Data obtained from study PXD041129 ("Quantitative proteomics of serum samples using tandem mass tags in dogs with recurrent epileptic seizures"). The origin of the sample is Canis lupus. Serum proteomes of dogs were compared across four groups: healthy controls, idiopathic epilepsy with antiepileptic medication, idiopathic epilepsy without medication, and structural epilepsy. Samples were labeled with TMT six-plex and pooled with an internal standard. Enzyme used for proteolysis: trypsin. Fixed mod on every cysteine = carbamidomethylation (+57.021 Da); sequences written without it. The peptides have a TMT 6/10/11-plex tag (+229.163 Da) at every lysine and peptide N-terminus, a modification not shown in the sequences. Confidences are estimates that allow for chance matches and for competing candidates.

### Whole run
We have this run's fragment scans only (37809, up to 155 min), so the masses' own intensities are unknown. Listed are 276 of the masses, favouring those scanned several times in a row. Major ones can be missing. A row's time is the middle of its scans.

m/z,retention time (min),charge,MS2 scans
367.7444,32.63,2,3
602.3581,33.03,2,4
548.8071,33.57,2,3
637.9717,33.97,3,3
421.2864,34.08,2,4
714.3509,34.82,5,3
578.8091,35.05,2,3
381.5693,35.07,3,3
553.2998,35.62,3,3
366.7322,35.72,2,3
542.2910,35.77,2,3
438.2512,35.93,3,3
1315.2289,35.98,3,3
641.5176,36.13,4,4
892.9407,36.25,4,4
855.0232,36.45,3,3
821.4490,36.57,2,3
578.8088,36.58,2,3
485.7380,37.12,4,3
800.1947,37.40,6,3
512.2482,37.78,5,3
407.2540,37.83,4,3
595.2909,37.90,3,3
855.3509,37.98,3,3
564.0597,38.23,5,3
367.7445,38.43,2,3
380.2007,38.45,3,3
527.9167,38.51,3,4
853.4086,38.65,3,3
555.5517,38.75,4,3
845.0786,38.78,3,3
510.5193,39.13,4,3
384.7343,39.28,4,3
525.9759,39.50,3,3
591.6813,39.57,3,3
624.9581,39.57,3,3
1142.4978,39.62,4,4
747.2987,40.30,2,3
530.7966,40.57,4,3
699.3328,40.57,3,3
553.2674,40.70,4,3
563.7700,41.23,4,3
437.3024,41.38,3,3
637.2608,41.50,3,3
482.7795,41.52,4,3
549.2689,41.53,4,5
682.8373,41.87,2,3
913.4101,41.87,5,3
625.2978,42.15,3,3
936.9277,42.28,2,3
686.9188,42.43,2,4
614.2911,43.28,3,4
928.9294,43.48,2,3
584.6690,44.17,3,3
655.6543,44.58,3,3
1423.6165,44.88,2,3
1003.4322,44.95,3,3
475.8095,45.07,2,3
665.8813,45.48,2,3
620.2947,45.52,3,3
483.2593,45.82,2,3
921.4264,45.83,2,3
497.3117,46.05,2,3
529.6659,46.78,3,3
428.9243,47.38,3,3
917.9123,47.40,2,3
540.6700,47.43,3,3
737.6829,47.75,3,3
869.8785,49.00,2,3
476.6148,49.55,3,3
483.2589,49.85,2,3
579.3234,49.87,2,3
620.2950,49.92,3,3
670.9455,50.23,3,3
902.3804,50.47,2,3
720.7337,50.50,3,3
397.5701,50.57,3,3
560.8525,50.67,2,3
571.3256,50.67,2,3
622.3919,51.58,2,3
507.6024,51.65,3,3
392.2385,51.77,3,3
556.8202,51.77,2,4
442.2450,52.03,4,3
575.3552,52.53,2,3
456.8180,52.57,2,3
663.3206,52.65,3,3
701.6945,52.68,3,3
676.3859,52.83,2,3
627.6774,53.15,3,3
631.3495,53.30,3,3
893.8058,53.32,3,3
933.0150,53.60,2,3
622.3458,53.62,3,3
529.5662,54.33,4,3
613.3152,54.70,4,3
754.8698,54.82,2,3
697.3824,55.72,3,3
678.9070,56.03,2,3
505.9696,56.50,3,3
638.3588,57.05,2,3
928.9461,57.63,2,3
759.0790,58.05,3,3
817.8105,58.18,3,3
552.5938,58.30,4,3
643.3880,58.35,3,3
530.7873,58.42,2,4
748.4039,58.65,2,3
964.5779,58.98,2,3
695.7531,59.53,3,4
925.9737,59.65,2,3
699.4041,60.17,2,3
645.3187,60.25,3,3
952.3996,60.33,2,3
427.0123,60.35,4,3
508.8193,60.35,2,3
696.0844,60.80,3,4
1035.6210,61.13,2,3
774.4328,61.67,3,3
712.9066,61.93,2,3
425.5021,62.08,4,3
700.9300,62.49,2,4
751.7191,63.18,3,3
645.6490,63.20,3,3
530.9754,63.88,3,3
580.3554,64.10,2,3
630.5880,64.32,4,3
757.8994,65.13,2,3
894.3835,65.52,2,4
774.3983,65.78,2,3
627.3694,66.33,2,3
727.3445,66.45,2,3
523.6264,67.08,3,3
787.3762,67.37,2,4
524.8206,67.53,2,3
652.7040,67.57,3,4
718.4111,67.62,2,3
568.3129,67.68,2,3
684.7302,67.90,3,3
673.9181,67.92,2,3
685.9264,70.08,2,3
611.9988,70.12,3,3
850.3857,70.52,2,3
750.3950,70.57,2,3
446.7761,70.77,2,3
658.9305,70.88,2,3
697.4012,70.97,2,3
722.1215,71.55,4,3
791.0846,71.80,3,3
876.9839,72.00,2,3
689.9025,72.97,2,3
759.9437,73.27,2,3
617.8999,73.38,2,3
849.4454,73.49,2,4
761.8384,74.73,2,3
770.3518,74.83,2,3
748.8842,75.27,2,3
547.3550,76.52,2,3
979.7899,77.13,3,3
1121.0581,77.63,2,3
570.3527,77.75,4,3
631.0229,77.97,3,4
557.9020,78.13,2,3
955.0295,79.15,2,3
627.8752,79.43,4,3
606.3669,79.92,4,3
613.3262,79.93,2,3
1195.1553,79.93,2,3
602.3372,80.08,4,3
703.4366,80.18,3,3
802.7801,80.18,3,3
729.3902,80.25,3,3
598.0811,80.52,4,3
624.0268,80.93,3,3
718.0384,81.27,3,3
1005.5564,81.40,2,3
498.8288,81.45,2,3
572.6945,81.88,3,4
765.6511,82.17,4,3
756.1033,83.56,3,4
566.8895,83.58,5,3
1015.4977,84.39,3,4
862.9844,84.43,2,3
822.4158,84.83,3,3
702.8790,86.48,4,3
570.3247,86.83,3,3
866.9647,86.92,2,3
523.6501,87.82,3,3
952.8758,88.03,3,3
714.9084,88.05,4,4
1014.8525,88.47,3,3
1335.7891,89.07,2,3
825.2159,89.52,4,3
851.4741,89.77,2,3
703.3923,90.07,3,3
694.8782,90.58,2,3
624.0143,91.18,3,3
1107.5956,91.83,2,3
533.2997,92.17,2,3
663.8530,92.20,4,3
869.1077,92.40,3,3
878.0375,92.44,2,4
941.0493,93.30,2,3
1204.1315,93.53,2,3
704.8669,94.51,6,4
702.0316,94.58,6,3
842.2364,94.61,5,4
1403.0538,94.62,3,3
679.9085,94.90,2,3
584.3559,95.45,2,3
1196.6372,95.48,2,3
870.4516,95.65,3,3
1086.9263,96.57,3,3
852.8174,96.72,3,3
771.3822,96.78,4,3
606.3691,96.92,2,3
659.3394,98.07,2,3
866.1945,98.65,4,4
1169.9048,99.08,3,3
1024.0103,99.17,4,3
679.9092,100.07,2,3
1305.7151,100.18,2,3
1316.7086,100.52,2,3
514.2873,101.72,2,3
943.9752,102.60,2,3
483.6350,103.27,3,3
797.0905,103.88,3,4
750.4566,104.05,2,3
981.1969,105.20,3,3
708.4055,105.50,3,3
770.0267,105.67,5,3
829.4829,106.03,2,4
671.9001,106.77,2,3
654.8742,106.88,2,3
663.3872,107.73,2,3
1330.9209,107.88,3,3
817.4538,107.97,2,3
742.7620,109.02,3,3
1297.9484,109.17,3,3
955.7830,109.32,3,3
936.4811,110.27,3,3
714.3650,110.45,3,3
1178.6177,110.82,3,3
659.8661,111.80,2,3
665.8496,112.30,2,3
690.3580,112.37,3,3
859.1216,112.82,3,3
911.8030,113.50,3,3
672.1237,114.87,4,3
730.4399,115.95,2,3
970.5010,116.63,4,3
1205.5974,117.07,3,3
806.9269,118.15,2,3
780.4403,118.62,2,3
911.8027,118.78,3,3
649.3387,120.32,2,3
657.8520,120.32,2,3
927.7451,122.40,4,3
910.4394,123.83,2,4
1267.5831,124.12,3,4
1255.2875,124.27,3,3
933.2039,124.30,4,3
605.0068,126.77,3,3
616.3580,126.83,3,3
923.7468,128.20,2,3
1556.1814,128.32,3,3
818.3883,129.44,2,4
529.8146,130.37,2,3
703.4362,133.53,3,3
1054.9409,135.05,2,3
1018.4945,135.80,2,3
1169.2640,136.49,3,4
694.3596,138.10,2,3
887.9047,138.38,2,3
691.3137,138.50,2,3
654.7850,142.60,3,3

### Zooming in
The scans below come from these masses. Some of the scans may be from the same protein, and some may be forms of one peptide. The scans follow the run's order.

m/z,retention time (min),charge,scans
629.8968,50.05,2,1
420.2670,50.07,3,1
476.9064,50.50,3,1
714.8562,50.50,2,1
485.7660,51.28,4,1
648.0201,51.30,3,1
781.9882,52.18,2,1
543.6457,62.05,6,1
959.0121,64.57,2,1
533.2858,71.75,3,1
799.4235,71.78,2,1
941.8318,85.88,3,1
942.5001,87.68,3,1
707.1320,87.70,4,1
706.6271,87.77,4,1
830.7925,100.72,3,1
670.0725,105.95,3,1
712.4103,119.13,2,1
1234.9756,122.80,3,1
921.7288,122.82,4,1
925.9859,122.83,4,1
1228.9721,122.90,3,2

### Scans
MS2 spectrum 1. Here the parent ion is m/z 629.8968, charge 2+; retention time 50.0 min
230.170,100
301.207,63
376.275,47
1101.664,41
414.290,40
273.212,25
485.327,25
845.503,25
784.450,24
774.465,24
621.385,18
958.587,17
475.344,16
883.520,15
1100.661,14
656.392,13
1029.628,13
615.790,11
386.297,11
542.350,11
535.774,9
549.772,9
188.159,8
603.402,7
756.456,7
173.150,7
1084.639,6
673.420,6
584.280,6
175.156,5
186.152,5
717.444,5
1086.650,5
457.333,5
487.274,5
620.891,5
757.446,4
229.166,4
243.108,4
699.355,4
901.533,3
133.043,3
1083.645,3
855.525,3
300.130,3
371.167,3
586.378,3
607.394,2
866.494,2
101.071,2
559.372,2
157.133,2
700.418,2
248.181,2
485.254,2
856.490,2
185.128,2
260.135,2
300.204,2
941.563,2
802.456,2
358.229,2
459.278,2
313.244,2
Fragment annotation:
y1+: 376.275
y2+: 475.344
y3+: 603.402
y4+: 717.444
y5+: 774.465
y6+: 845.503
y7+: 958.587
b1+: 301.207
b2+: 414.290
b3+: 485.327
b4+: 542.350
b5+: 656.392
b6+: 784.450
b7+: 883.520
y3-NH3+: 586.378
y4-NH3+: 700.418
y5-NH3+: 757.446
y7-NH3+: 941.563
b7-NH3+: 866.494
a1+: 273.212
a2+: 386.297
a3+: 457.333
a6+: 756.456
a7+: 855.525
p-H2O++: 620.891
p-NH3++: 621.385
int(LA-CO): 157.133
int(LA): 185.128
int(NQ): 243.108
int(GNQ): 300.130
int(AGNQ): 371.167
imm. Q: 101.071
tag ion: 230.170
Rank 1: ALAGNQVK (99%)
From: Pregnancy zone protein-like (LOC611458, A0A8C0NZB9)

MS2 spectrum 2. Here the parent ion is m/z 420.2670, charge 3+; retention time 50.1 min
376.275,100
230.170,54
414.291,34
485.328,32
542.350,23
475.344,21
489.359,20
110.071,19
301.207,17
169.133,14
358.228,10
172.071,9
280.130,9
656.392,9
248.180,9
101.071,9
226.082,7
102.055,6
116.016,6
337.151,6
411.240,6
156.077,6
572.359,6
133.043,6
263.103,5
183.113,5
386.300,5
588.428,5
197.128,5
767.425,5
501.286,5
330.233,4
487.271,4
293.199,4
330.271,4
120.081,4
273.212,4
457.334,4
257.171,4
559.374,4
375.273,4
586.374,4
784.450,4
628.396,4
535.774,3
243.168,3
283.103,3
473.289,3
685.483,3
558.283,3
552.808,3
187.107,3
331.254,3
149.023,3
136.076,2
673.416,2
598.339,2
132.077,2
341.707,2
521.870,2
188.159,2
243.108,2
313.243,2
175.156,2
The same neutral mass as scan 1, at another charge and at about the same time. Shared peaks include scan 1's b1+, b2+, b3+, b4+, b5+, b6+, y1+ and y2+.
Fragment annotation:
y1+: 376.275
y2+: 475.344
b1+: 301.207
b2+: 414.291
b3+: 485.328
b4+: 542.350
b5+: 656.392
b6+: 784.450
y3-NH3+: 586.374
b6-NH3+: 767.425
a1+: 273.212
a2+: 386.300
a3+: 457.334
a5+: 628.396
int(GN): 172.071
int(NQ): 243.108
imm. Q: 101.071
tag ion: 230.170
Rank 1: ALAGNQVK (99%)
From: Pregnancy zone protein-like (LOC611458, A0A8C0NZB9)

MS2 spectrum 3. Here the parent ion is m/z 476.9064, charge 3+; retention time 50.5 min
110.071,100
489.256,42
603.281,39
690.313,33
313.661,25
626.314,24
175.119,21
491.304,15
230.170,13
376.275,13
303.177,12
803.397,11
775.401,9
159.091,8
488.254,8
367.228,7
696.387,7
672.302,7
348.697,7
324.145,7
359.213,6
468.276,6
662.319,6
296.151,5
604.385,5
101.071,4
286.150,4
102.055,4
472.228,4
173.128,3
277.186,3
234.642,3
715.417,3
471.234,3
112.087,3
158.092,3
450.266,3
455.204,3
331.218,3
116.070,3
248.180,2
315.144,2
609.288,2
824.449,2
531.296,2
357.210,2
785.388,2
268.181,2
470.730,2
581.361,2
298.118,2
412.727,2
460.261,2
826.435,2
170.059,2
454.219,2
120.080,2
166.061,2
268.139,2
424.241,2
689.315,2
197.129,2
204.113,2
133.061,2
Fragment annotation:
y1+: 175.119
y2+: 303.177
y3+: 489.256
y4+: 626.314
y4++: 313.661
y6+: 826.435
y7++: 471.234
b1+: 359.213
b2+: 488.254
b3+: 603.281
b4+: 690.313
b5+: 803.397
b6++: 470.730
y1-NH3+: 158.092
y2-NH3+: 286.150
y3-NH3+: 472.228
y4-NH3+: 609.288
b4-H2O+: 672.302
b5-H2O+: 785.388
a1+: 331.218
a2+: 460.261
a4+: 662.319
a5+: 775.401
int(HW-CO): 296.151
int(WQ): 315.144
int(HW): 324.145
imm. Q: 101.071
imm. E: 102.055
imm. H: 110.071
imm. R-NH3: 112.087
imm. W: 159.091
tag ion: 230.170
Rank 1: EEDSIHWQR (99%)
From: Pregnancy zone protein-like (LOC611458, A0A8C0NZB9)

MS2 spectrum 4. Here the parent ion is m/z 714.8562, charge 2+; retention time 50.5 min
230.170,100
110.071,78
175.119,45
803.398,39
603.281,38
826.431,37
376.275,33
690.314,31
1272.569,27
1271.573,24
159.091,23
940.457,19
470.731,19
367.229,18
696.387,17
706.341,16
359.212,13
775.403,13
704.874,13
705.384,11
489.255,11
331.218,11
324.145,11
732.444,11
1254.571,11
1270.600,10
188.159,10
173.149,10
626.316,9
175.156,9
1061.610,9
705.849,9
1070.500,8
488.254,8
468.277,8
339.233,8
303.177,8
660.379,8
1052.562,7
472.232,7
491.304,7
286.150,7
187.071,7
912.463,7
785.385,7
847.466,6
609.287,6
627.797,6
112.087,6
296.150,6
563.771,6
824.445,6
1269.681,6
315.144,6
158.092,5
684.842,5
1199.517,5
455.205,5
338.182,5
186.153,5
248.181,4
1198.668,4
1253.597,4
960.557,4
Same neutral mass as scan 3, in a different charge state and at about the same time. Recurring here: scan 3's b4+, b5+, b6++, y1+, y2+, y3+, y4+ and y6+.
Fragment annotation:
y1+: 175.119
y2+: 303.177
y3+: 489.255
y4+: 626.316
y6+: 826.431
y8+: 1070.500
b1+: 359.212
b2+: 488.254
b3+: 603.281
b4+: 690.314
b5+: 803.398
b6+: 940.457
b6++: 470.731
b7++: 563.771
b8++: 627.797
y1-NH3+: 158.092
y2-NH3+: 286.150
y3-NH3+: 472.232
y4-NH3+: 609.287
b5-H2O+: 785.385
a1+: 331.218
a5+: 775.403
a6+: 912.463
p-H2O++: 705.849
p-NH3++: 706.341
int(HW-CO): 296.150
int(WQ): 315.144
int(HW): 324.145
int(SIH): 338.182
imm. H: 110.071
imm. R-NH3: 112.087
imm. W: 159.091
tag ion: 230.170
Rank 1: EEDSIHWQR (99%)
From: Pregnancy zone protein-like (LOC611458, A0A8C0NZB9)

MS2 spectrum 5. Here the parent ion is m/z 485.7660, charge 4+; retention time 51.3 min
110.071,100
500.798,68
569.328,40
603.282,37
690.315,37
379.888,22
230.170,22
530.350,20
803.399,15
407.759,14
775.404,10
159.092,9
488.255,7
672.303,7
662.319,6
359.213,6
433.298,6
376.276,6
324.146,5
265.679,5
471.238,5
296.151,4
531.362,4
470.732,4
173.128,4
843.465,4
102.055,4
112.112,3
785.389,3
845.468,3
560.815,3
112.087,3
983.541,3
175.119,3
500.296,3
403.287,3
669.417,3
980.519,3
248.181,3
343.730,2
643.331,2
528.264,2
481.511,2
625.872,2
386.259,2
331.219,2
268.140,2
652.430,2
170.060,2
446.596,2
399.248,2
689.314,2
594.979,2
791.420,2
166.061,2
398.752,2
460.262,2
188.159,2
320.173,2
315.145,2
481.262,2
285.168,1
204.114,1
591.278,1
Relative to scan 4, the neutral mass is about 511.34 Da heavier. Shared peaks include that scan's b1+, b2+, b3+, b4+, b5+ and b6++.
Fragment annotation:
y1+: 376.276
y2+: 433.298
y3+: 530.350
y3++: 265.679
y4++: 343.730
y5++: 407.759
y6++: 500.798
y7++: 569.328
y7+++: 379.888
y8++: 625.872
y9+++: 446.596
y11++: 791.420
b1+: 359.213
b2+: 488.255
b3+: 603.282
b4+: 690.315
b5+: 803.399
b6++: 470.732
y5-NH3++: 399.248
y7-NH3++: 560.815
b4-H2O+: 672.303
b5-H2O+: 785.389
a1+: 331.219
a2+: 460.262
a4+: 662.319
a5+: 775.404
p-H2O++++: 481.262
p-NH3++++: 481.511
int(QR): 285.168
int(HW-CO): 296.151
int(WQ): 315.145
int(HW): 324.146
imm. E: 102.055
imm. H: 110.071
imm. R-NH3: 112.087
imm. W: 159.092
tag ion: 230.170
b6++ iso1: 471.238
Rank 1: EEDSIHWQRPGK (99%)
From: Pregnancy zone protein-like (LOC611458, A0A8C0NZB9)

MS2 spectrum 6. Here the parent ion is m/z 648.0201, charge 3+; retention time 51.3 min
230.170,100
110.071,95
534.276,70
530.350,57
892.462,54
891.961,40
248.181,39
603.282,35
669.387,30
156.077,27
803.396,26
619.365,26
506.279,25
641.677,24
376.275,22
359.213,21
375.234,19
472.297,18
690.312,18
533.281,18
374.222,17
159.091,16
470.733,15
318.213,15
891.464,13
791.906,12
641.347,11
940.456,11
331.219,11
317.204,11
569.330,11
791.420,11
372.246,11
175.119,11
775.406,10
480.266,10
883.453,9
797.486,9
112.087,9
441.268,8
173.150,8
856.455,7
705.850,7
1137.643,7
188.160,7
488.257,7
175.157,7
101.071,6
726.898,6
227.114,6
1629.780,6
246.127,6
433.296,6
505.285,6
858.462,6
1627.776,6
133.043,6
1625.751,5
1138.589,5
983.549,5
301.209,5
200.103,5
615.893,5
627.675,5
Fragment annotation:
y1+: 376.275
y2+: 433.296
y3+: 530.350
y7+: 1137.643
y7++: 569.330
y9++: 669.387
y10++: 726.898
y11++: 791.420
b1+: 359.213
b2+: 488.257
b3+: 603.282
b4+: 690.312
b5+: 803.396
b6+: 940.456
b6++: 470.733
b9++: 705.850
y5-NH3+: 797.486
a1+: 331.219
a5+: 775.406
p-H2O+++: 641.347
p-NH3+++: 641.677
imm. Q: 101.071
imm. H: 110.071
imm. R-NH3: 112.087
imm. W: 159.091
tag ion: 230.170
Rank 1: EEDSIHWQRPGK as its M+2 isotope (99%)
From: Pregnancy zone protein-like (LOC611458, A0A8C0NZB9)

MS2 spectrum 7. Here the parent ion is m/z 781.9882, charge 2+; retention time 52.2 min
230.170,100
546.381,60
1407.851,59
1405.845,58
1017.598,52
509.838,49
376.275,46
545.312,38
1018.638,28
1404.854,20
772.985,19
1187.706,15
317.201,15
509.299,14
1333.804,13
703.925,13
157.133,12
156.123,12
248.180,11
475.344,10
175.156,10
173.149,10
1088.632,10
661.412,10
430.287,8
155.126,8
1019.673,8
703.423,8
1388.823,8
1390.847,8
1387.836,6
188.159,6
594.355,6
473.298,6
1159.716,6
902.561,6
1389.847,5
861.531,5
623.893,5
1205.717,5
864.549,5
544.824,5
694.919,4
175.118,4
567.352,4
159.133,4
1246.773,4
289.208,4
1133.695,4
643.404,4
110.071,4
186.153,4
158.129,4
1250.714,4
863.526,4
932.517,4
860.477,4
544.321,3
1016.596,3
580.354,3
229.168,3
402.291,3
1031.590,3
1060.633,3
Fragment annotation:
y1+: 376.275
y2+: 475.344
y3+: 546.381
y4+: 661.412
y5++: 509.838
y6+: 1133.695
y6++: 567.352
y7+: 1246.773
y7++: 623.893
b1+: 317.201
b2+: 430.287
b3+: 545.312
b4+: 902.561
b5+: 1017.598
b5++: 509.299
b6+: 1088.632
b6++: 544.824
b7+: 1187.706
b7++: 594.355
y4-H2O+: 643.404
a1+: 289.208
a2+: 402.291
a6+: 1060.633
p-H2O++: 772.985
tag ion: 230.170
Rank 1: SLDKDAVK (99%)
From: Pregnancy zone protein-like (LOC611458, A0A8C0NZB9)

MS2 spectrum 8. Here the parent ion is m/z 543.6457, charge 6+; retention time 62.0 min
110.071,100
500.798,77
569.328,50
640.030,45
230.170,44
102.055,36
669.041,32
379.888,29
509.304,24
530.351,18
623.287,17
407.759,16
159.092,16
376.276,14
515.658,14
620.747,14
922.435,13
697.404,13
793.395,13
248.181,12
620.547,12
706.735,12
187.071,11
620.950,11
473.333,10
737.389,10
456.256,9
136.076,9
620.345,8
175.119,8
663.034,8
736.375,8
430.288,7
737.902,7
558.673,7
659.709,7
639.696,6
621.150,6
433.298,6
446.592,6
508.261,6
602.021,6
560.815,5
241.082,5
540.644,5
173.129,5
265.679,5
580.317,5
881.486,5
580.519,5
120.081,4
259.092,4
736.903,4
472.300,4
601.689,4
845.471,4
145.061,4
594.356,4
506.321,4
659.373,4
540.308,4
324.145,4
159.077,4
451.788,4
Fragment annotation:
y1+: 376.276
y2+: 433.298
y3+: 530.351
y3++: 265.679
y5++: 407.759
y6++: 500.798
y7++: 569.328
y7+++: 379.888
y9+++: 446.592
b2+: 430.288
b4++: 451.788
b5++: 509.304
b7++: 594.356
b8+++: 515.658
b9+++: 558.673
b10+++: 601.689
b11+++: 640.030
b12+++: 669.041
b13+++: 706.735
y7-NH3++: 560.815
p-H2O^6: 540.308
int(DA-CO): 159.077
int(DA): 187.071
int(EE-H2O): 241.082
int(EE): 259.092
int(HW): 324.145
imm. E: 102.055
imm. H: 110.071
imm. W: 159.092
tag ion: 230.170
b10+++ iso1: 602.021
Rank 1: SLDKDAVKEEDSIHWQRPGK as its M+2 isotope (99%)
From: Pregnancy zone protein-like (LOC611458, A0A8C0NZB9)

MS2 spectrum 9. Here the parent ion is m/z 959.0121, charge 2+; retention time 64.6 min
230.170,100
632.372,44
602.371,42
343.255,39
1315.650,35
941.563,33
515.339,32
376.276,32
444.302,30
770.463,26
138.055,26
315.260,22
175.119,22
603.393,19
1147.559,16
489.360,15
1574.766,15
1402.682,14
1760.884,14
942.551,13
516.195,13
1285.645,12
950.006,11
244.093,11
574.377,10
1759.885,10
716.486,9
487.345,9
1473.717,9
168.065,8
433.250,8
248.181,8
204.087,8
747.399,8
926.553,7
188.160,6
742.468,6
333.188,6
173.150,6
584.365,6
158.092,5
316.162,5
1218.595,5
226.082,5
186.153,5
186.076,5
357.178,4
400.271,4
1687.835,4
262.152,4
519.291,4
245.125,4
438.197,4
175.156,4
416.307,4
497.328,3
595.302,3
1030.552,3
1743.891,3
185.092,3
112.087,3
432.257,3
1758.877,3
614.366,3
Fragment annotation:
y1+: 175.119
y2+: 262.152
y3+: 333.188
y4+: 432.257
y5+: 519.291
y6+: 632.372
y7+: 747.399
y11+: 1147.559
y12+: 1218.595
y13+: 1315.650
y14+: 1402.682
y15+: 1473.717
y16+: 1574.766
b1+: 343.255
b2+: 444.302
b3+: 515.339
b4+: 602.371
b6+: 770.463
b11+: 1285.645
y1-NH3+: 158.092
y2-NH3+: 245.125
y3-NH3+: 316.162
y6-H2O+: 614.366
b3-H2O+: 497.328
b4-H2O+: 584.365
a1+: 315.260
a2+: 416.307
a3+: 487.345
a4+: 574.377
a6+: 742.468
p-H2O++: 950.006
int(SP): 185.092
int(TASP): 357.178
int(PSSED): 516.195
imm. R-NH3: 112.087
tag ion: 230.170
Rank 1: LTASPAPSSEDLSVASR (99%)
From: Pregnancy zone protein-like (LOC611458, A0A8C0NZB9)

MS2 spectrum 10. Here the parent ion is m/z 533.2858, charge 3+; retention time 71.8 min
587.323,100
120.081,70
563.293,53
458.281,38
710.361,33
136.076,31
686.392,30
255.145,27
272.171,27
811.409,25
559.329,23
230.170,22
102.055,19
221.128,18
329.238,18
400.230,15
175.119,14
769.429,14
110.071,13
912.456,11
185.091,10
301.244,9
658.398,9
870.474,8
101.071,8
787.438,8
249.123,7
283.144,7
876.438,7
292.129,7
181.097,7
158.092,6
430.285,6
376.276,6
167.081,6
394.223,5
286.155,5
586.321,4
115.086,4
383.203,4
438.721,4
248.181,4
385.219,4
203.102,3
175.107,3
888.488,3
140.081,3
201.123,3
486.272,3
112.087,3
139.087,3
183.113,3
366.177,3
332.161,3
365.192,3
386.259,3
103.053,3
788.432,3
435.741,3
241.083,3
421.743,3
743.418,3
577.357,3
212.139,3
Fragment annotation:
y1+: 175.119
y2+: 272.171
y3+: 400.230
y4+: 563.293
y5+: 710.361
y6+: 811.409
y7+: 912.456
b1+: 329.238
b2+: 458.281
b3+: 587.323
b4+: 686.392
b5+: 787.438
b6+: 888.488
y1-NH3+: 158.092
y2-NH3+: 255.145
y3-NH3+: 383.203
b5-H2O+: 769.429
b6-H2O+: 870.474
a1+: 301.244
a2+: 430.285
a3+: 559.329
a4+: 658.398
int(TT-CO): 175.107
int(VT-H2O): 183.113
int(TT-H2O): 185.091
int(VT): 201.123
int(TT): 203.102
int(TF-CO): 221.128
int(TF): 249.123
int(YQ): 292.129
imm. Q: 101.071
imm. E: 102.055
imm. R-NH3: 112.087
imm. F: 120.081
imm. Y: 136.076
tag ion: 230.170
Rank 1: VEEVTTFYQPR (99%)
From: Pregnancy zone protein-like (LOC611458, A0A8C0NZB9)

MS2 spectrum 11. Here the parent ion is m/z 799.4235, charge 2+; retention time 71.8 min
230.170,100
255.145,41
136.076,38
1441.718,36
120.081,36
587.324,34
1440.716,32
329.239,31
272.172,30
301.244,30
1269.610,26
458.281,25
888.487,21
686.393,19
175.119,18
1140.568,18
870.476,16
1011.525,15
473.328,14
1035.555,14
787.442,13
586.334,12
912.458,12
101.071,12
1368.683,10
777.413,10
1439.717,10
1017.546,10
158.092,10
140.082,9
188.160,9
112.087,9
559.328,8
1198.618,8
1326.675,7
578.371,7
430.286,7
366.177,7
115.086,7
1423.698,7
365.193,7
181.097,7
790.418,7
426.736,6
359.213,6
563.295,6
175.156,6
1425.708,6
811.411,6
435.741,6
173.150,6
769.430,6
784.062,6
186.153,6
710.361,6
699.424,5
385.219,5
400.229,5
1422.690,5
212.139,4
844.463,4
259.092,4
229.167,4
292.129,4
The same neutral mass as scan 10, at another charge and at about the same time. Recurring here: scan 10's b6+, y1+, y2+, y3+, y4+, y5+, y6+ and y7+.
Fragment annotation:
y1+: 175.119
y2+: 272.172
y3+: 400.229
y4+: 563.295
y5+: 710.361
y6+: 811.411
y7+: 912.458
y8+: 1011.525
y9+: 1140.568
y10+: 1269.610
b1+: 329.239
b2+: 458.281
b3+: 587.324
b4+: 686.393
b5+: 787.442
b6+: 888.487
b7+: 1035.555
b8+: 1198.618
b9+: 1326.675
y1-NH3+: 158.092
y2-NH3+: 255.145
b5-H2O+: 769.430
b6-H2O+: 870.476
b7-H2O+: 1017.546
a1+: 301.244
a2+: 430.286
a3+: 559.328
p-H2O++: 790.418
int(EE): 259.092
int(YQ): 292.129
imm. Q: 101.071
imm. R-NH3: 112.087
imm. F: 120.081
imm. Y: 136.076
tag ion: 230.170
Rank 1: VEEVTTFYQPR (99%)
From: Pregnancy zone protein-like (LOC611458, A0A8C0NZB9)

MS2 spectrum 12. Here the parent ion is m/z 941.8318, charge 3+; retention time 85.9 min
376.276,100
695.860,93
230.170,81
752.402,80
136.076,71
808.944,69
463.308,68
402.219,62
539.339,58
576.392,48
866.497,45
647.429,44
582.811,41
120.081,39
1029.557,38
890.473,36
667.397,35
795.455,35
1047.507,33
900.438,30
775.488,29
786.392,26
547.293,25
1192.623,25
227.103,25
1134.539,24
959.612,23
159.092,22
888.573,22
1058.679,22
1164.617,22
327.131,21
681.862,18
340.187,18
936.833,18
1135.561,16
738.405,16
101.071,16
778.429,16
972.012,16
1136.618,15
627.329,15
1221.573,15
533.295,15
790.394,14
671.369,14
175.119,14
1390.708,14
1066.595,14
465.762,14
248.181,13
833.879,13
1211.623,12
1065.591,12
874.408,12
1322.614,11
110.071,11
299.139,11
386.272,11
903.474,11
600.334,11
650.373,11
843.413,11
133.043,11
Fragment annotation:
y1+: 376.276
y2+: 463.308
y3+: 576.392
y4+: 647.429
y5+: 775.488
y6+: 888.573
y7+: 959.612
y8+: 1058.679
b3+: 600.334
b4+: 671.369
b5+: 786.392
b6+: 843.413
b7+: 900.438
b8+: 1047.507
b9+: 1134.539
b10+: 1221.573
b11+: 1322.614
imm. Q: 101.071
imm. F: 120.081
tag ion: 230.170
Rank 1: QQNAN[Deamidated]GGFSSTQDTVVALQALSK (99%)
From: Pregnancy zone protein-like (LOC611458, A0A8C0NZB9)

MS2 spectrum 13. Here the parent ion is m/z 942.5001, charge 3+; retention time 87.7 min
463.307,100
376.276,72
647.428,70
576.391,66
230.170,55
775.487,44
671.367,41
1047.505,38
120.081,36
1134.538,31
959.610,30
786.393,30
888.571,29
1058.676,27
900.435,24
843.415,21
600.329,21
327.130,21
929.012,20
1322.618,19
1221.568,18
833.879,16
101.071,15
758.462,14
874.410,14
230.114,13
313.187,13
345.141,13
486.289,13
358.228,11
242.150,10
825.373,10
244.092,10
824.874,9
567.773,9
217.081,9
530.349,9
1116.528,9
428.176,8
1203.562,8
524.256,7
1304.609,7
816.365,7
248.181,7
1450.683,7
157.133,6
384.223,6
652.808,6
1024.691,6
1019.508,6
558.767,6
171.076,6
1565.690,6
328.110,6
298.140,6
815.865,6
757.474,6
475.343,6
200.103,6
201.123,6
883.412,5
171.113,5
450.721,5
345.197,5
Fragment annotation:
y1+: 376.276
y2+: 463.307
y3+: 576.391
y4+: 647.428
y5+: 775.487
y6+: 888.571
y7+: 959.610
y8+: 1058.676
b1+: 358.228
b2+: 486.289
b3+: 600.329
b4+: 671.367
b5+: 786.393
b6+: 843.415
b7+: 900.435
b8+: 1047.505
b9+: 1134.538
b10+: 1221.568
b11+: 1322.618
b12+: 1450.683
b13+: 1565.690
y5-H2O+: 757.474
y5-NH3+: 758.462
b7-NH3+: 883.412
b9-H2O+: 1116.528
b10-H2O+: 1203.562
b11-H2O+: 1304.609
a8+: 1019.508
int(VA): 171.113
int(QA): 200.103
int(TV): 201.123
int(DT): 217.081
int(TQ): 230.114
int(LQ): 242.150
int(QD): 244.092
int(ALQ): 313.187
int(TQD-H2O): 327.130
int(TQD): 345.141
int(ALQA): 384.223
imm. Q: 101.071
imm. F: 120.081
tag ion: 230.170
Rank 1: QQNAN[Deamidated]GGFSSTQDTVVALQALSK as its M+2 isotope (90%)
From: Pregnancy zone protein-like (LOC611458, A0A8C0NZB9)

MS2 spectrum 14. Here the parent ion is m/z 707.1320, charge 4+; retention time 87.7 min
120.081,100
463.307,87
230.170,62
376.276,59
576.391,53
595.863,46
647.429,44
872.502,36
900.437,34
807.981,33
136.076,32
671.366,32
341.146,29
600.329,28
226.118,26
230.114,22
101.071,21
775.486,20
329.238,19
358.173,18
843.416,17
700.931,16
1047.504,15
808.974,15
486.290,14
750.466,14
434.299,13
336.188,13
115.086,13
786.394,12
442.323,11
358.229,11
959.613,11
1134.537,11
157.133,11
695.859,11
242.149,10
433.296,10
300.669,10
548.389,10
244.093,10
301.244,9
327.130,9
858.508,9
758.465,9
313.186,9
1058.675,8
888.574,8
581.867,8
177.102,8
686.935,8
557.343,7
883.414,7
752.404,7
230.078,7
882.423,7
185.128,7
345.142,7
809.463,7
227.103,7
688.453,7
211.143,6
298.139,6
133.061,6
Fragment annotation:
y1+: 376.276
y2+: 463.307
y3+: 576.391
y4+: 647.429
y5+: 775.486
y6+: 888.574
y7+: 959.613
y8+: 1058.675
b1+: 358.229
b2+: 486.290
b3+: 600.329
b4+: 671.366
b5+: 786.394
b6+: 843.416
b7+: 900.437
b8+: 1047.504
b9+: 1134.537
y5-NH3+: 758.465
b7-H2O+: 882.423
b7-NH3+: 883.414
int(AL-CO): 157.133
int(AL): 185.128
int(N[Deamidated]GG): 230.078
int(TQ): 230.114
int(LQ): 242.149
int(QD): 244.093
int(ALQ): 313.186
int(TQD-H2O): 327.130
int(TQD): 345.142
imm. Q: 101.071
imm. F: 120.081
tag ion: 230.170
Rank 1: QQNAN[Deamidated]GGFSSTQDTVVALQALSK as its M+2 isotope (90%)
From: Pregnancy zone protein-like (LOC611458, A0A8C0NZB9)

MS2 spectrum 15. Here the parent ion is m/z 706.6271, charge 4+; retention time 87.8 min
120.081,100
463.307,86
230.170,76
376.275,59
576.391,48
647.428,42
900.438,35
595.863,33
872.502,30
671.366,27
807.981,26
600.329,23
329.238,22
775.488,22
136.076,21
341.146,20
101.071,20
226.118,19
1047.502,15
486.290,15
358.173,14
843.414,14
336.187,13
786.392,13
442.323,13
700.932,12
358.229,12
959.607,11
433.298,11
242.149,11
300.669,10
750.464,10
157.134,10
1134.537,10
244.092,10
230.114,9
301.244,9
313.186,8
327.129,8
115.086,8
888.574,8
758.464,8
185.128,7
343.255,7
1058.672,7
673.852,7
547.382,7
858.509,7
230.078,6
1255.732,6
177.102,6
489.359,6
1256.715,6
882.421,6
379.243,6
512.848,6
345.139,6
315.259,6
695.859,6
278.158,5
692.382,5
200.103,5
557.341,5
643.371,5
The same neutral mass as scan 12, at another charge, but 2 min later. Shared peaks include that scan's y1+, y2+, y3+, y4+, y5+, y6+, y7+ and y8+.
Fragment annotation:
y1+: 376.275
y2+: 463.307
y3+: 576.391
y4+: 647.428
y5+: 775.488
y6+: 888.574
y7+: 959.607
y8+: 1058.672
b1+: 358.229
b2+: 486.290
b3+: 600.329
b4+: 671.366
b5+: 786.392
b6+: 843.414
b7+: 900.438
b8+: 1047.502
b9+: 1134.537
y5-NH3+: 758.464
y5-H2O++: 379.243
b7-H2O+: 882.421
a4+: 643.371
int(AL-CO): 157.134
int(AL): 185.128
int(QA): 200.103
int(N[Deamidated]GG): 230.078
int(TQ): 230.114
int(LQ): 242.149
int(QD): 244.092
int(ALQ): 313.186
int(TQD-H2O): 327.129
int(TQD): 345.139
imm. Q: 101.071
imm. F: 120.081
tag ion: 230.170
Rank 1: QQNAN[Deamidated]GGFSSTQDTVVALQALSK (99%)
From: Pregnancy zone protein-like (LOC611458, A0A8C0NZB9)

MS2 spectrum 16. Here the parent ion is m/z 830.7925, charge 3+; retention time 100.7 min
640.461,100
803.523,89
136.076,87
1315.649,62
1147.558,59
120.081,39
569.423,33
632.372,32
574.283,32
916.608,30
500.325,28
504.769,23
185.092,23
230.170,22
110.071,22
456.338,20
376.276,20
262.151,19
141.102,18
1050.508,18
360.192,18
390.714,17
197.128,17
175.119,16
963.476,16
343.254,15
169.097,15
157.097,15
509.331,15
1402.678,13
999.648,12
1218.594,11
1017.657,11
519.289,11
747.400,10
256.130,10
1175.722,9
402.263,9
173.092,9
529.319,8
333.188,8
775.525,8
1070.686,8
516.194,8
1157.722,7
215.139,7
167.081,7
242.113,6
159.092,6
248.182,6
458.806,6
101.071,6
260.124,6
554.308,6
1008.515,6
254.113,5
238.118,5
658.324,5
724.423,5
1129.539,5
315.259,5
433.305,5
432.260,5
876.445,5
Compared with scan 9, the neutral mass is about 573.35 Da heavier. Recurring here: scan 9's y4+, y5+, y6+, y7+, y11+, y12+, y13+ and y14+. Moved by the same mass: scan 9's b2+ to 1017.657 (b7+ here), b4+ to 1175.722 (b9+ here).
Fragment annotation:
y1+: 175.119
y2+: 262.151
y3+: 333.188
y4+: 432.260
y5+: 519.289
y6+: 632.372
y7+: 747.400
y8+: 876.445
y9+: 963.476
y10+: 1050.508
y11+: 1147.558
y11++: 574.283
y12+: 1218.594
y13+: 1315.649
y13++: 658.324
y14+: 1402.678
b1+: 343.254
b2+: 456.338
b3+: 569.423
b4+: 640.461
b5+: 803.523
b6+: 916.608
b7+: 1017.657
b9+: 1175.722
y11-H2O+: 1129.539
b7-H2O+: 999.648
b8-H2O+: 1070.686
b9-H2O+: 1157.722
a1+: 315.259
a5+: 775.525
int(PA-CO): 141.102
int(SP-CO): 157.097
int(SP-H2O): 167.081
int(PA): 169.097
int(TA): 173.092
int(SP): 185.092
int(LT-H2O): 197.128
int(LT): 215.139
int(ASP-H2O): 238.118
int(TAS-H2O): 242.113
int(ASP): 256.130
int(TAS): 260.124
int(PSSED): 516.194
imm. Y: 136.076
tag ion: 230.170
Rank 1: LLLAYLTASPAPSSEDLSVASR (99%)
From: Pregnancy zone protein-like (LOC611458, A0A8C0NZB9)

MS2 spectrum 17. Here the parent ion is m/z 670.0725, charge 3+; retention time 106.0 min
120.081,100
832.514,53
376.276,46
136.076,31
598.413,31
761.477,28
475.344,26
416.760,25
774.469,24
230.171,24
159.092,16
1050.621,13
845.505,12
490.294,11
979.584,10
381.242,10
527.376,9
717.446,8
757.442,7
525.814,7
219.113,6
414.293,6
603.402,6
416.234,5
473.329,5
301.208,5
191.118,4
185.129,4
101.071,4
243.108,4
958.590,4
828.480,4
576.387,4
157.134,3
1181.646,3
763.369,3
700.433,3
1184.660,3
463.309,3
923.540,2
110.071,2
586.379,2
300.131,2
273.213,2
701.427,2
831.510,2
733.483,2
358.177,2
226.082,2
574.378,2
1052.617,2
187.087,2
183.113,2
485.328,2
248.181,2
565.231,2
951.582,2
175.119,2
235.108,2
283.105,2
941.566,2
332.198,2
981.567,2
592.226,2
Compared with scan 2, this peptide measures about 749.42 Da heavier. Recurring here: that scan's b1+, b2+, y1+ and y2+.
Fragment annotation:
y1+: 376.276
y2+: 475.344
y3+: 603.402
y4+: 717.446
y5+: 774.469
y6+: 845.505
y7+: 958.590
b1+: 301.208
b2+: 414.293
b3+: 527.376
b4+: 598.413
b5+: 761.477
b6+: 832.514
b7+: 979.584
b8+: 1050.621
y3-NH3+: 586.379
y5-NH3+: 757.442
y6-NH3+: 828.480
y7-NH3+: 941.566
a1+: 273.213
a5+: 733.483
a7+: 951.582
int(LA-CO): 157.134
int(LA): 185.129
int(AF-CO): 191.118
int(AF): 219.113
int(AY): 235.108
int(NQ): 243.108
int(GNQ): 300.131
int(FAL): 332.198
imm. Q: 101.071
imm. F: 120.081
imm. Y: 136.076
tag ion: 230.171
Rank 1: ALLAYAFALAGNQVK (99%)
From: Pregnancy zone protein-like (LOC611458, A0A8C0NZB9)

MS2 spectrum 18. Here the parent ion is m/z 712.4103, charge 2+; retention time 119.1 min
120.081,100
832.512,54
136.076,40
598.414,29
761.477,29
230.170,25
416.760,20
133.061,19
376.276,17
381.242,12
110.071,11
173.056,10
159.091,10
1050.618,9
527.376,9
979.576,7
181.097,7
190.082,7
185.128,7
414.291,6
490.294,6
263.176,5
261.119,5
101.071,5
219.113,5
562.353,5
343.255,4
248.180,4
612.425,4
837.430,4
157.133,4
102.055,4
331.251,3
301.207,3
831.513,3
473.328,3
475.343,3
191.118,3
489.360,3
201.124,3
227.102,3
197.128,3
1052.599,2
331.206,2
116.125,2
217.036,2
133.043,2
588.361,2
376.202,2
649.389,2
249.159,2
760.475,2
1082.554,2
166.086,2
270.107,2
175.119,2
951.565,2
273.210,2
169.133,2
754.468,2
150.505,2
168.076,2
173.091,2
Compared with scan 17, the neutral mass is about 584.39 Da lighter. The peaks in common include that scan's b1+, b2+, b3+, b4+, b5+, b6+, b7+ and b8+. Shifted by that mass: scan 17's y4+ to 133.061 (y1+ here), y5+ to 190.082 (y2+ here), y6+ to 261.119 (y3+ here).
Fragment annotation:
y1+: 133.061
y2+: 190.082
y3+: 261.119
b1+: 301.207
b2+: 414.291
b3+: 527.376
b4+: 598.414
b5+: 761.477
b6+: 832.512
b7+: 979.576
b8+: 1050.618
y2-NH3+: 173.056
a1+: 273.210
int(LA-CO): 157.133
int(LA): 185.128
int(AF-CO): 191.118
int(AF): 219.113
imm. F: 120.081
imm. Y: 136.076
tag ion: 230.170
Rank 1: ALLAYAFALAGN (99%)
From: Pregnancy zone protein-like (LOC611458, A0A8C0NZB9)

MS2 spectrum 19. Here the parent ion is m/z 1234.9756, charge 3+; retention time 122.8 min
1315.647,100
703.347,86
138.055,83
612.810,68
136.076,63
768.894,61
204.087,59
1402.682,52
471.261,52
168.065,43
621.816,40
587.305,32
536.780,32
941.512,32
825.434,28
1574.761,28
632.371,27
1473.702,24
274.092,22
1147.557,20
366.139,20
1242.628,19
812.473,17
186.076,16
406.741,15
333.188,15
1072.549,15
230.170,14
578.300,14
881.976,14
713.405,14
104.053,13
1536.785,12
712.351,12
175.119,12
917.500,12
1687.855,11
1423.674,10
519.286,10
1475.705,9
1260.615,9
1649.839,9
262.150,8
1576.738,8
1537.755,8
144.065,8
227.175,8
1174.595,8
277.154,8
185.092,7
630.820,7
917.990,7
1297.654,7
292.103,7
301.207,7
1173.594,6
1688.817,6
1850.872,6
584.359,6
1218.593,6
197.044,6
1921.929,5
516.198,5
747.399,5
Fragment annotation:
y1+: 175.119
y2+: 262.150
y3+: 333.188
y5+: 519.286
y6+: 632.371
y7+: 747.399
y11+: 1147.557
y12+: 1218.593
b1+: 301.207
b4+: 584.359
b5+: 713.405
b6+: 812.473
b7+: 941.512
b8+: 1072.549
b9+: 1173.594
b10+: 1260.615
b11+: 1423.674
b12+: 1536.785
b13+: 1649.839
b10-H2O+: 1242.628
imm. M: 104.053
imm. Y: 136.076
tag ion: 230.170
b9+ iso1: 1174.595
Rank 1: APSVEVEMTSYLLLAYLTASP[Oxidation]APSSEDLSVASR as its M+3 isotope (99%)
From: Pregnancy zone protein-like (LOC611458, A0A8C0NZB9)

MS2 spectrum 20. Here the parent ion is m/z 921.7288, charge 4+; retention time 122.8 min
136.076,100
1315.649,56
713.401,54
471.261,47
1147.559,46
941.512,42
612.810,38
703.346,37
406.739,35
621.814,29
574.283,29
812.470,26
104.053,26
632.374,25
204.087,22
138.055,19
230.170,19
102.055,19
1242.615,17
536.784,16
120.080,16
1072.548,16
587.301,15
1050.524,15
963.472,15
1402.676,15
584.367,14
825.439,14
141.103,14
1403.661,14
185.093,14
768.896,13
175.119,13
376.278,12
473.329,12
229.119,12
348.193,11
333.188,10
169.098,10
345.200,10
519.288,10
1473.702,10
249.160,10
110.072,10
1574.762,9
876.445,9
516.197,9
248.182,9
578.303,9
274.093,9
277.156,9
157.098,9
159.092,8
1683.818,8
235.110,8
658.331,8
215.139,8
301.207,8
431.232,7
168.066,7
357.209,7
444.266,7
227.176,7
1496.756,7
Against scan 16, the neutral mass is about 1193.53 Da heavier. Recurring here: scan 16's y6+, y8+, y9+, y11+, y11++, y13+, y13++ and y14+.
Fragment annotation:
y1+: 175.119
y3+: 333.188
y5+: 519.288
y6+: 632.374
y8+: 876.445
y9+: 963.472
y11+: 1147.559
y11++: 574.283
y13+: 1315.649
y13++: 658.331
y14+: 1402.676
y15+: 1473.702
y16+: 1574.762
b1+: 301.207
b4+: 584.367
b5+: 713.401
b6+: 812.470
b7+: 941.512
b8+: 1072.548
y32-NH3++: 1683.818
b10-H2O+: 1242.615
int(PA-CO): 141.103
int(PS-CO): 157.098
int(PA): 169.098
int(PS): 185.093
int(LT): 215.139
int(LL): 227.176
int(VE): 229.119
int(AY): 235.110
int(YL-CO): 249.160
int(YL): 277.156
int(LAY): 348.193
int(PSSED): 516.197
imm. E: 102.055
imm. M: 104.053
imm. Y: 136.076
tag ion: 230.170
Rank 1: APSVEVEMTSYLLLAYLTASPAPSSEDLSVASR (99%)
From: Pregnancy zone protein-like (LOC611458, A0A8C0NZB9)

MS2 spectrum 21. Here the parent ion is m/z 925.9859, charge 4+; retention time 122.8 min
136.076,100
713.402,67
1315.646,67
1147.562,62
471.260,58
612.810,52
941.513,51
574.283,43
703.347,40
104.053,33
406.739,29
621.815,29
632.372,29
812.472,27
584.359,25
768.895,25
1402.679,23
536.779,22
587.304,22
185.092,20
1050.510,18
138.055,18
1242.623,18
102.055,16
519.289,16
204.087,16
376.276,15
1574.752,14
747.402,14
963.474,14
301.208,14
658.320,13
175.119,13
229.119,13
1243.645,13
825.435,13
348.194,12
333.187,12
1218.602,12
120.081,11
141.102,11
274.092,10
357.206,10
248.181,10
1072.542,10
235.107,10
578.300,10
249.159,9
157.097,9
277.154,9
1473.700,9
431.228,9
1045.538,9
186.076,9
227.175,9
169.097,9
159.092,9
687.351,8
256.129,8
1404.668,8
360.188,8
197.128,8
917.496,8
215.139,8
Fragment annotation:
y1+: 175.119
y3+: 333.187
y5+: 519.289
y6+: 632.372
y7+: 747.402
y9+: 963.474
y10+: 1050.510
y11+: 1147.562
y11++: 574.283
y12+: 1218.602
b1+: 301.208
b4+: 584.359
b5+: 713.402
b6+: 812.472
b7+: 941.513
b10-H2O+: 1242.623
int(AP-CO): 141.102
int(PS-CO): 157.097
int(AP): 169.097
int(PS): 185.092
int(LT-H2O): 197.128
int(LT): 215.139
int(LL): 227.175
int(VE): 229.119
int(AY): 235.107
int(YL-CO): 249.159
int(APS): 256.129
int(YL): 277.154
int(LAY): 348.194
imm. E: 102.055
imm. M: 104.053
imm. Y: 136.076
Rank 1: APSVEVEMTSYLLLAYLTASP[Oxidation]APSSEDLSVASR as its M+1 isotope (60%) / APSVEVEM[Oxidation]TSYLLLAYLTASPAPSSEDLSVASR as its M+1 isotope (30%)
Positional isomers that this scan does not fully resolve.
From: Pregnancy zone protein-like (LOC611458, A0A8C0NZB9)

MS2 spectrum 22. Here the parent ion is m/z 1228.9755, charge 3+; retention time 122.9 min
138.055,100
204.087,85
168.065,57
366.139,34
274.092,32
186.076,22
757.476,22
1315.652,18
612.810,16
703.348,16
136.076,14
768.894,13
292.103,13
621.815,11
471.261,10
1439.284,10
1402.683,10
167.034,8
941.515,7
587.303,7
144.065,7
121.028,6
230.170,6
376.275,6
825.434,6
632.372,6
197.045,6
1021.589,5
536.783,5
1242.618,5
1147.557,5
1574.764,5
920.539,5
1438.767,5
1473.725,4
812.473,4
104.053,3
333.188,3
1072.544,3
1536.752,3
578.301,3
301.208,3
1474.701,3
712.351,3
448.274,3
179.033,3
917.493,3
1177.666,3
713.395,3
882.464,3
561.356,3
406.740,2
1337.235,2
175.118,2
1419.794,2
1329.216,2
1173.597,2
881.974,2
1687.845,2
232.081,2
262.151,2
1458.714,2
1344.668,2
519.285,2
Fragment annotation:
y1+: 175.118
y2+: 262.151
y3+: 333.188
y5+: 519.285
y6+: 632.372
y11+: 1147.557
y13+: 1315.652
y14+: 1402.683
y15+: 1473.725
y16+: 1574.764
y17+: 1687.845
b1+: 301.208
b5+: 713.395
b6+: 812.473
b7+: 941.515
b8+: 1072.544
b9+: 1173.597
b10-H2O+: 1242.618
imm. M: 104.053
imm. Y: 136.076
tag ion: 230.170
Rank 1: APSVEVEMTSYLLLAYLTASPAPSSEDLSVASR as its M+1 isotope (99%)
From: Pregnancy zone protein-like (LOC611458, A0A8C0NZB9)

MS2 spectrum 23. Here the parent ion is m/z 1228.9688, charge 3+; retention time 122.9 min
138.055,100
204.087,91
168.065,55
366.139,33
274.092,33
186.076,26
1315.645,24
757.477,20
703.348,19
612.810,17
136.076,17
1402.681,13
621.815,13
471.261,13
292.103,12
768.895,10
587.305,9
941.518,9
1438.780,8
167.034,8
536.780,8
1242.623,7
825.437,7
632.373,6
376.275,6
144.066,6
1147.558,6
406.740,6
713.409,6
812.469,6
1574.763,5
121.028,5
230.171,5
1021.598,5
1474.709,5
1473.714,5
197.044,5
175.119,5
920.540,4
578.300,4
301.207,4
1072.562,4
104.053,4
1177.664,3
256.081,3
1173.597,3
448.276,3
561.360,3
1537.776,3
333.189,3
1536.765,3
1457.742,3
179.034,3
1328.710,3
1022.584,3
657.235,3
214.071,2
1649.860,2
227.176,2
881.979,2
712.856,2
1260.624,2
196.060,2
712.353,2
Fragment annotation:
y1+: 175.119
y3+: 333.189
y6+: 632.373
y11+: 1147.558
y13+: 1315.645
y14+: 1402.681
y15+: 1473.714
y16+: 1574.763
b1+: 301.207
b5+: 713.409
b6+: 812.469
b7+: 941.518
b8+: 1072.562
b9+: 1173.597
b10+: 1260.624
b12+: 1536.765
b13+: 1649.860
b10-H2O+: 1242.623
imm. M: 104.053
imm. Y: 136.076
tag ion: 230.171
y15+ iso1: 1474.709
b12+ iso1: 1537.776
Rank 1: APSVEVEMTSYLLLAYLTASPAPSSEDLSVASR as its M+1 isotope (99%)
From: Pregnancy zone protein-like (LOC611458, A0A8C0NZB9)

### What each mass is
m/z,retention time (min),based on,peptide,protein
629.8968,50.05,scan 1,ALAGNQVK,Pregnancy zone protein-like (A0A8C0NZB9)
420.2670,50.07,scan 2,ALAGNQVK,Pregnancy zone protein-like (A0A8C0NZB9)
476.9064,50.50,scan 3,EEDSIHWQR,Pregnancy zone protein-like (A0A8C0NZB9)
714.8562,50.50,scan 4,EEDSIHWQR,Pregnancy zone protein-like (A0A8C0NZB9)
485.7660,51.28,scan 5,EEDSIHWQRPGK,Pregnancy zone protein-like (A0A8C0NZB9)
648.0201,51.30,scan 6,EEDSIHWQRPGK as its M+2 isotope,Pregnancy zone protein-like (A0A8C0NZB9)
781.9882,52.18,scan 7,SLDKDAVK,Pregnancy zone protein-like (A0A8C0NZB9)
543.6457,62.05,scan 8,SLDKDAVKEEDSIHWQRPGK as its M+2 isotope,Pregnancy zone protein-like (A0A8C0NZB9)
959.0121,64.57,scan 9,LTASPAPSSEDLSVASR,Pregnancy zone protein-like (A0A8C0NZB9)
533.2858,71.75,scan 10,VEEVTTFYQPR,Pregnancy zone protein-like (A0A8C0NZB9)
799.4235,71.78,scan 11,VEEVTTFYQPR,Pregnancy zone protein-like (A0A8C0NZB9)
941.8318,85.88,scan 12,QQNAN[Deamidated]GGFSSTQDTVVALQALSK,Pregnancy zone protein-like (A0A8C0NZB9)
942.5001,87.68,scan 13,QQNAN[Deamidated]GGFSSTQDTVVALQALSK as its M+2 isotope,Pregnancy zone protein-like (A0A8C0NZB9)
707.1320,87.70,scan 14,QQNAN[Deamidated]GGFSSTQDTVVALQALSK as its M+2 isotope,Pregnancy zone protein-like (A0A8C0NZB9)
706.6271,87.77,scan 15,QQNAN[Deamidated]GGFSSTQDTVVALQALSK,Pregnancy zone protein-like (A0A8C0NZB9)
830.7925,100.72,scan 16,LLLAYLTASPAPSSEDLSVASR,Pregnancy zone protein-like (A0A8C0NZB9)
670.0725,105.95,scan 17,ALLAYAFALAGNQVK,Pregnancy zone protein-like (A0A8C0NZB9)
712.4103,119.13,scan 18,ALLAYAFALAGN,Pregnancy zone protein-like (A0A8C0NZB9)
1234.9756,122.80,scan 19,APSVEVEMTSYLLLAYLTASP[Oxidation]APSSEDLSVASR as its M+3 isotope,Pregnancy zone protein-like (A0A8C0NZB9)
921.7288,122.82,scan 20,APSVEVEMTSYLLLAYLTASPAPSSEDLSVASR,Pregnancy zone protein-like (A0A8C0NZB9)
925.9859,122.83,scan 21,APSVEVEMTSYLLLAYLTASP[Oxidation]APSSEDLSVASR as its M+1 isotope (site uncertain),Pregnancy zone protein-like (A0A8C0NZB9)
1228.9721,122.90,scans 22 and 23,APSVEVEMTSYLLLAYLTASPAPSSEDLSVASR as its M+1 isotope,Pregnancy zone protein-like (A0A8C0NZB9)

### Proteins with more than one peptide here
- Scans 1, 2, 3, 4, 5, 6, 7, 8, 9, 10, 11, 12, 13, 14, 15, 16, 17, 18, 19, 20, 21, 22 and 23: 12 peptides of Pregnancy zone protein-like (LOC611458, A0A8C0NZB9). These scans cover residues 1150-1164, 1171-1234 and 1242-1264 of its 1478 residues.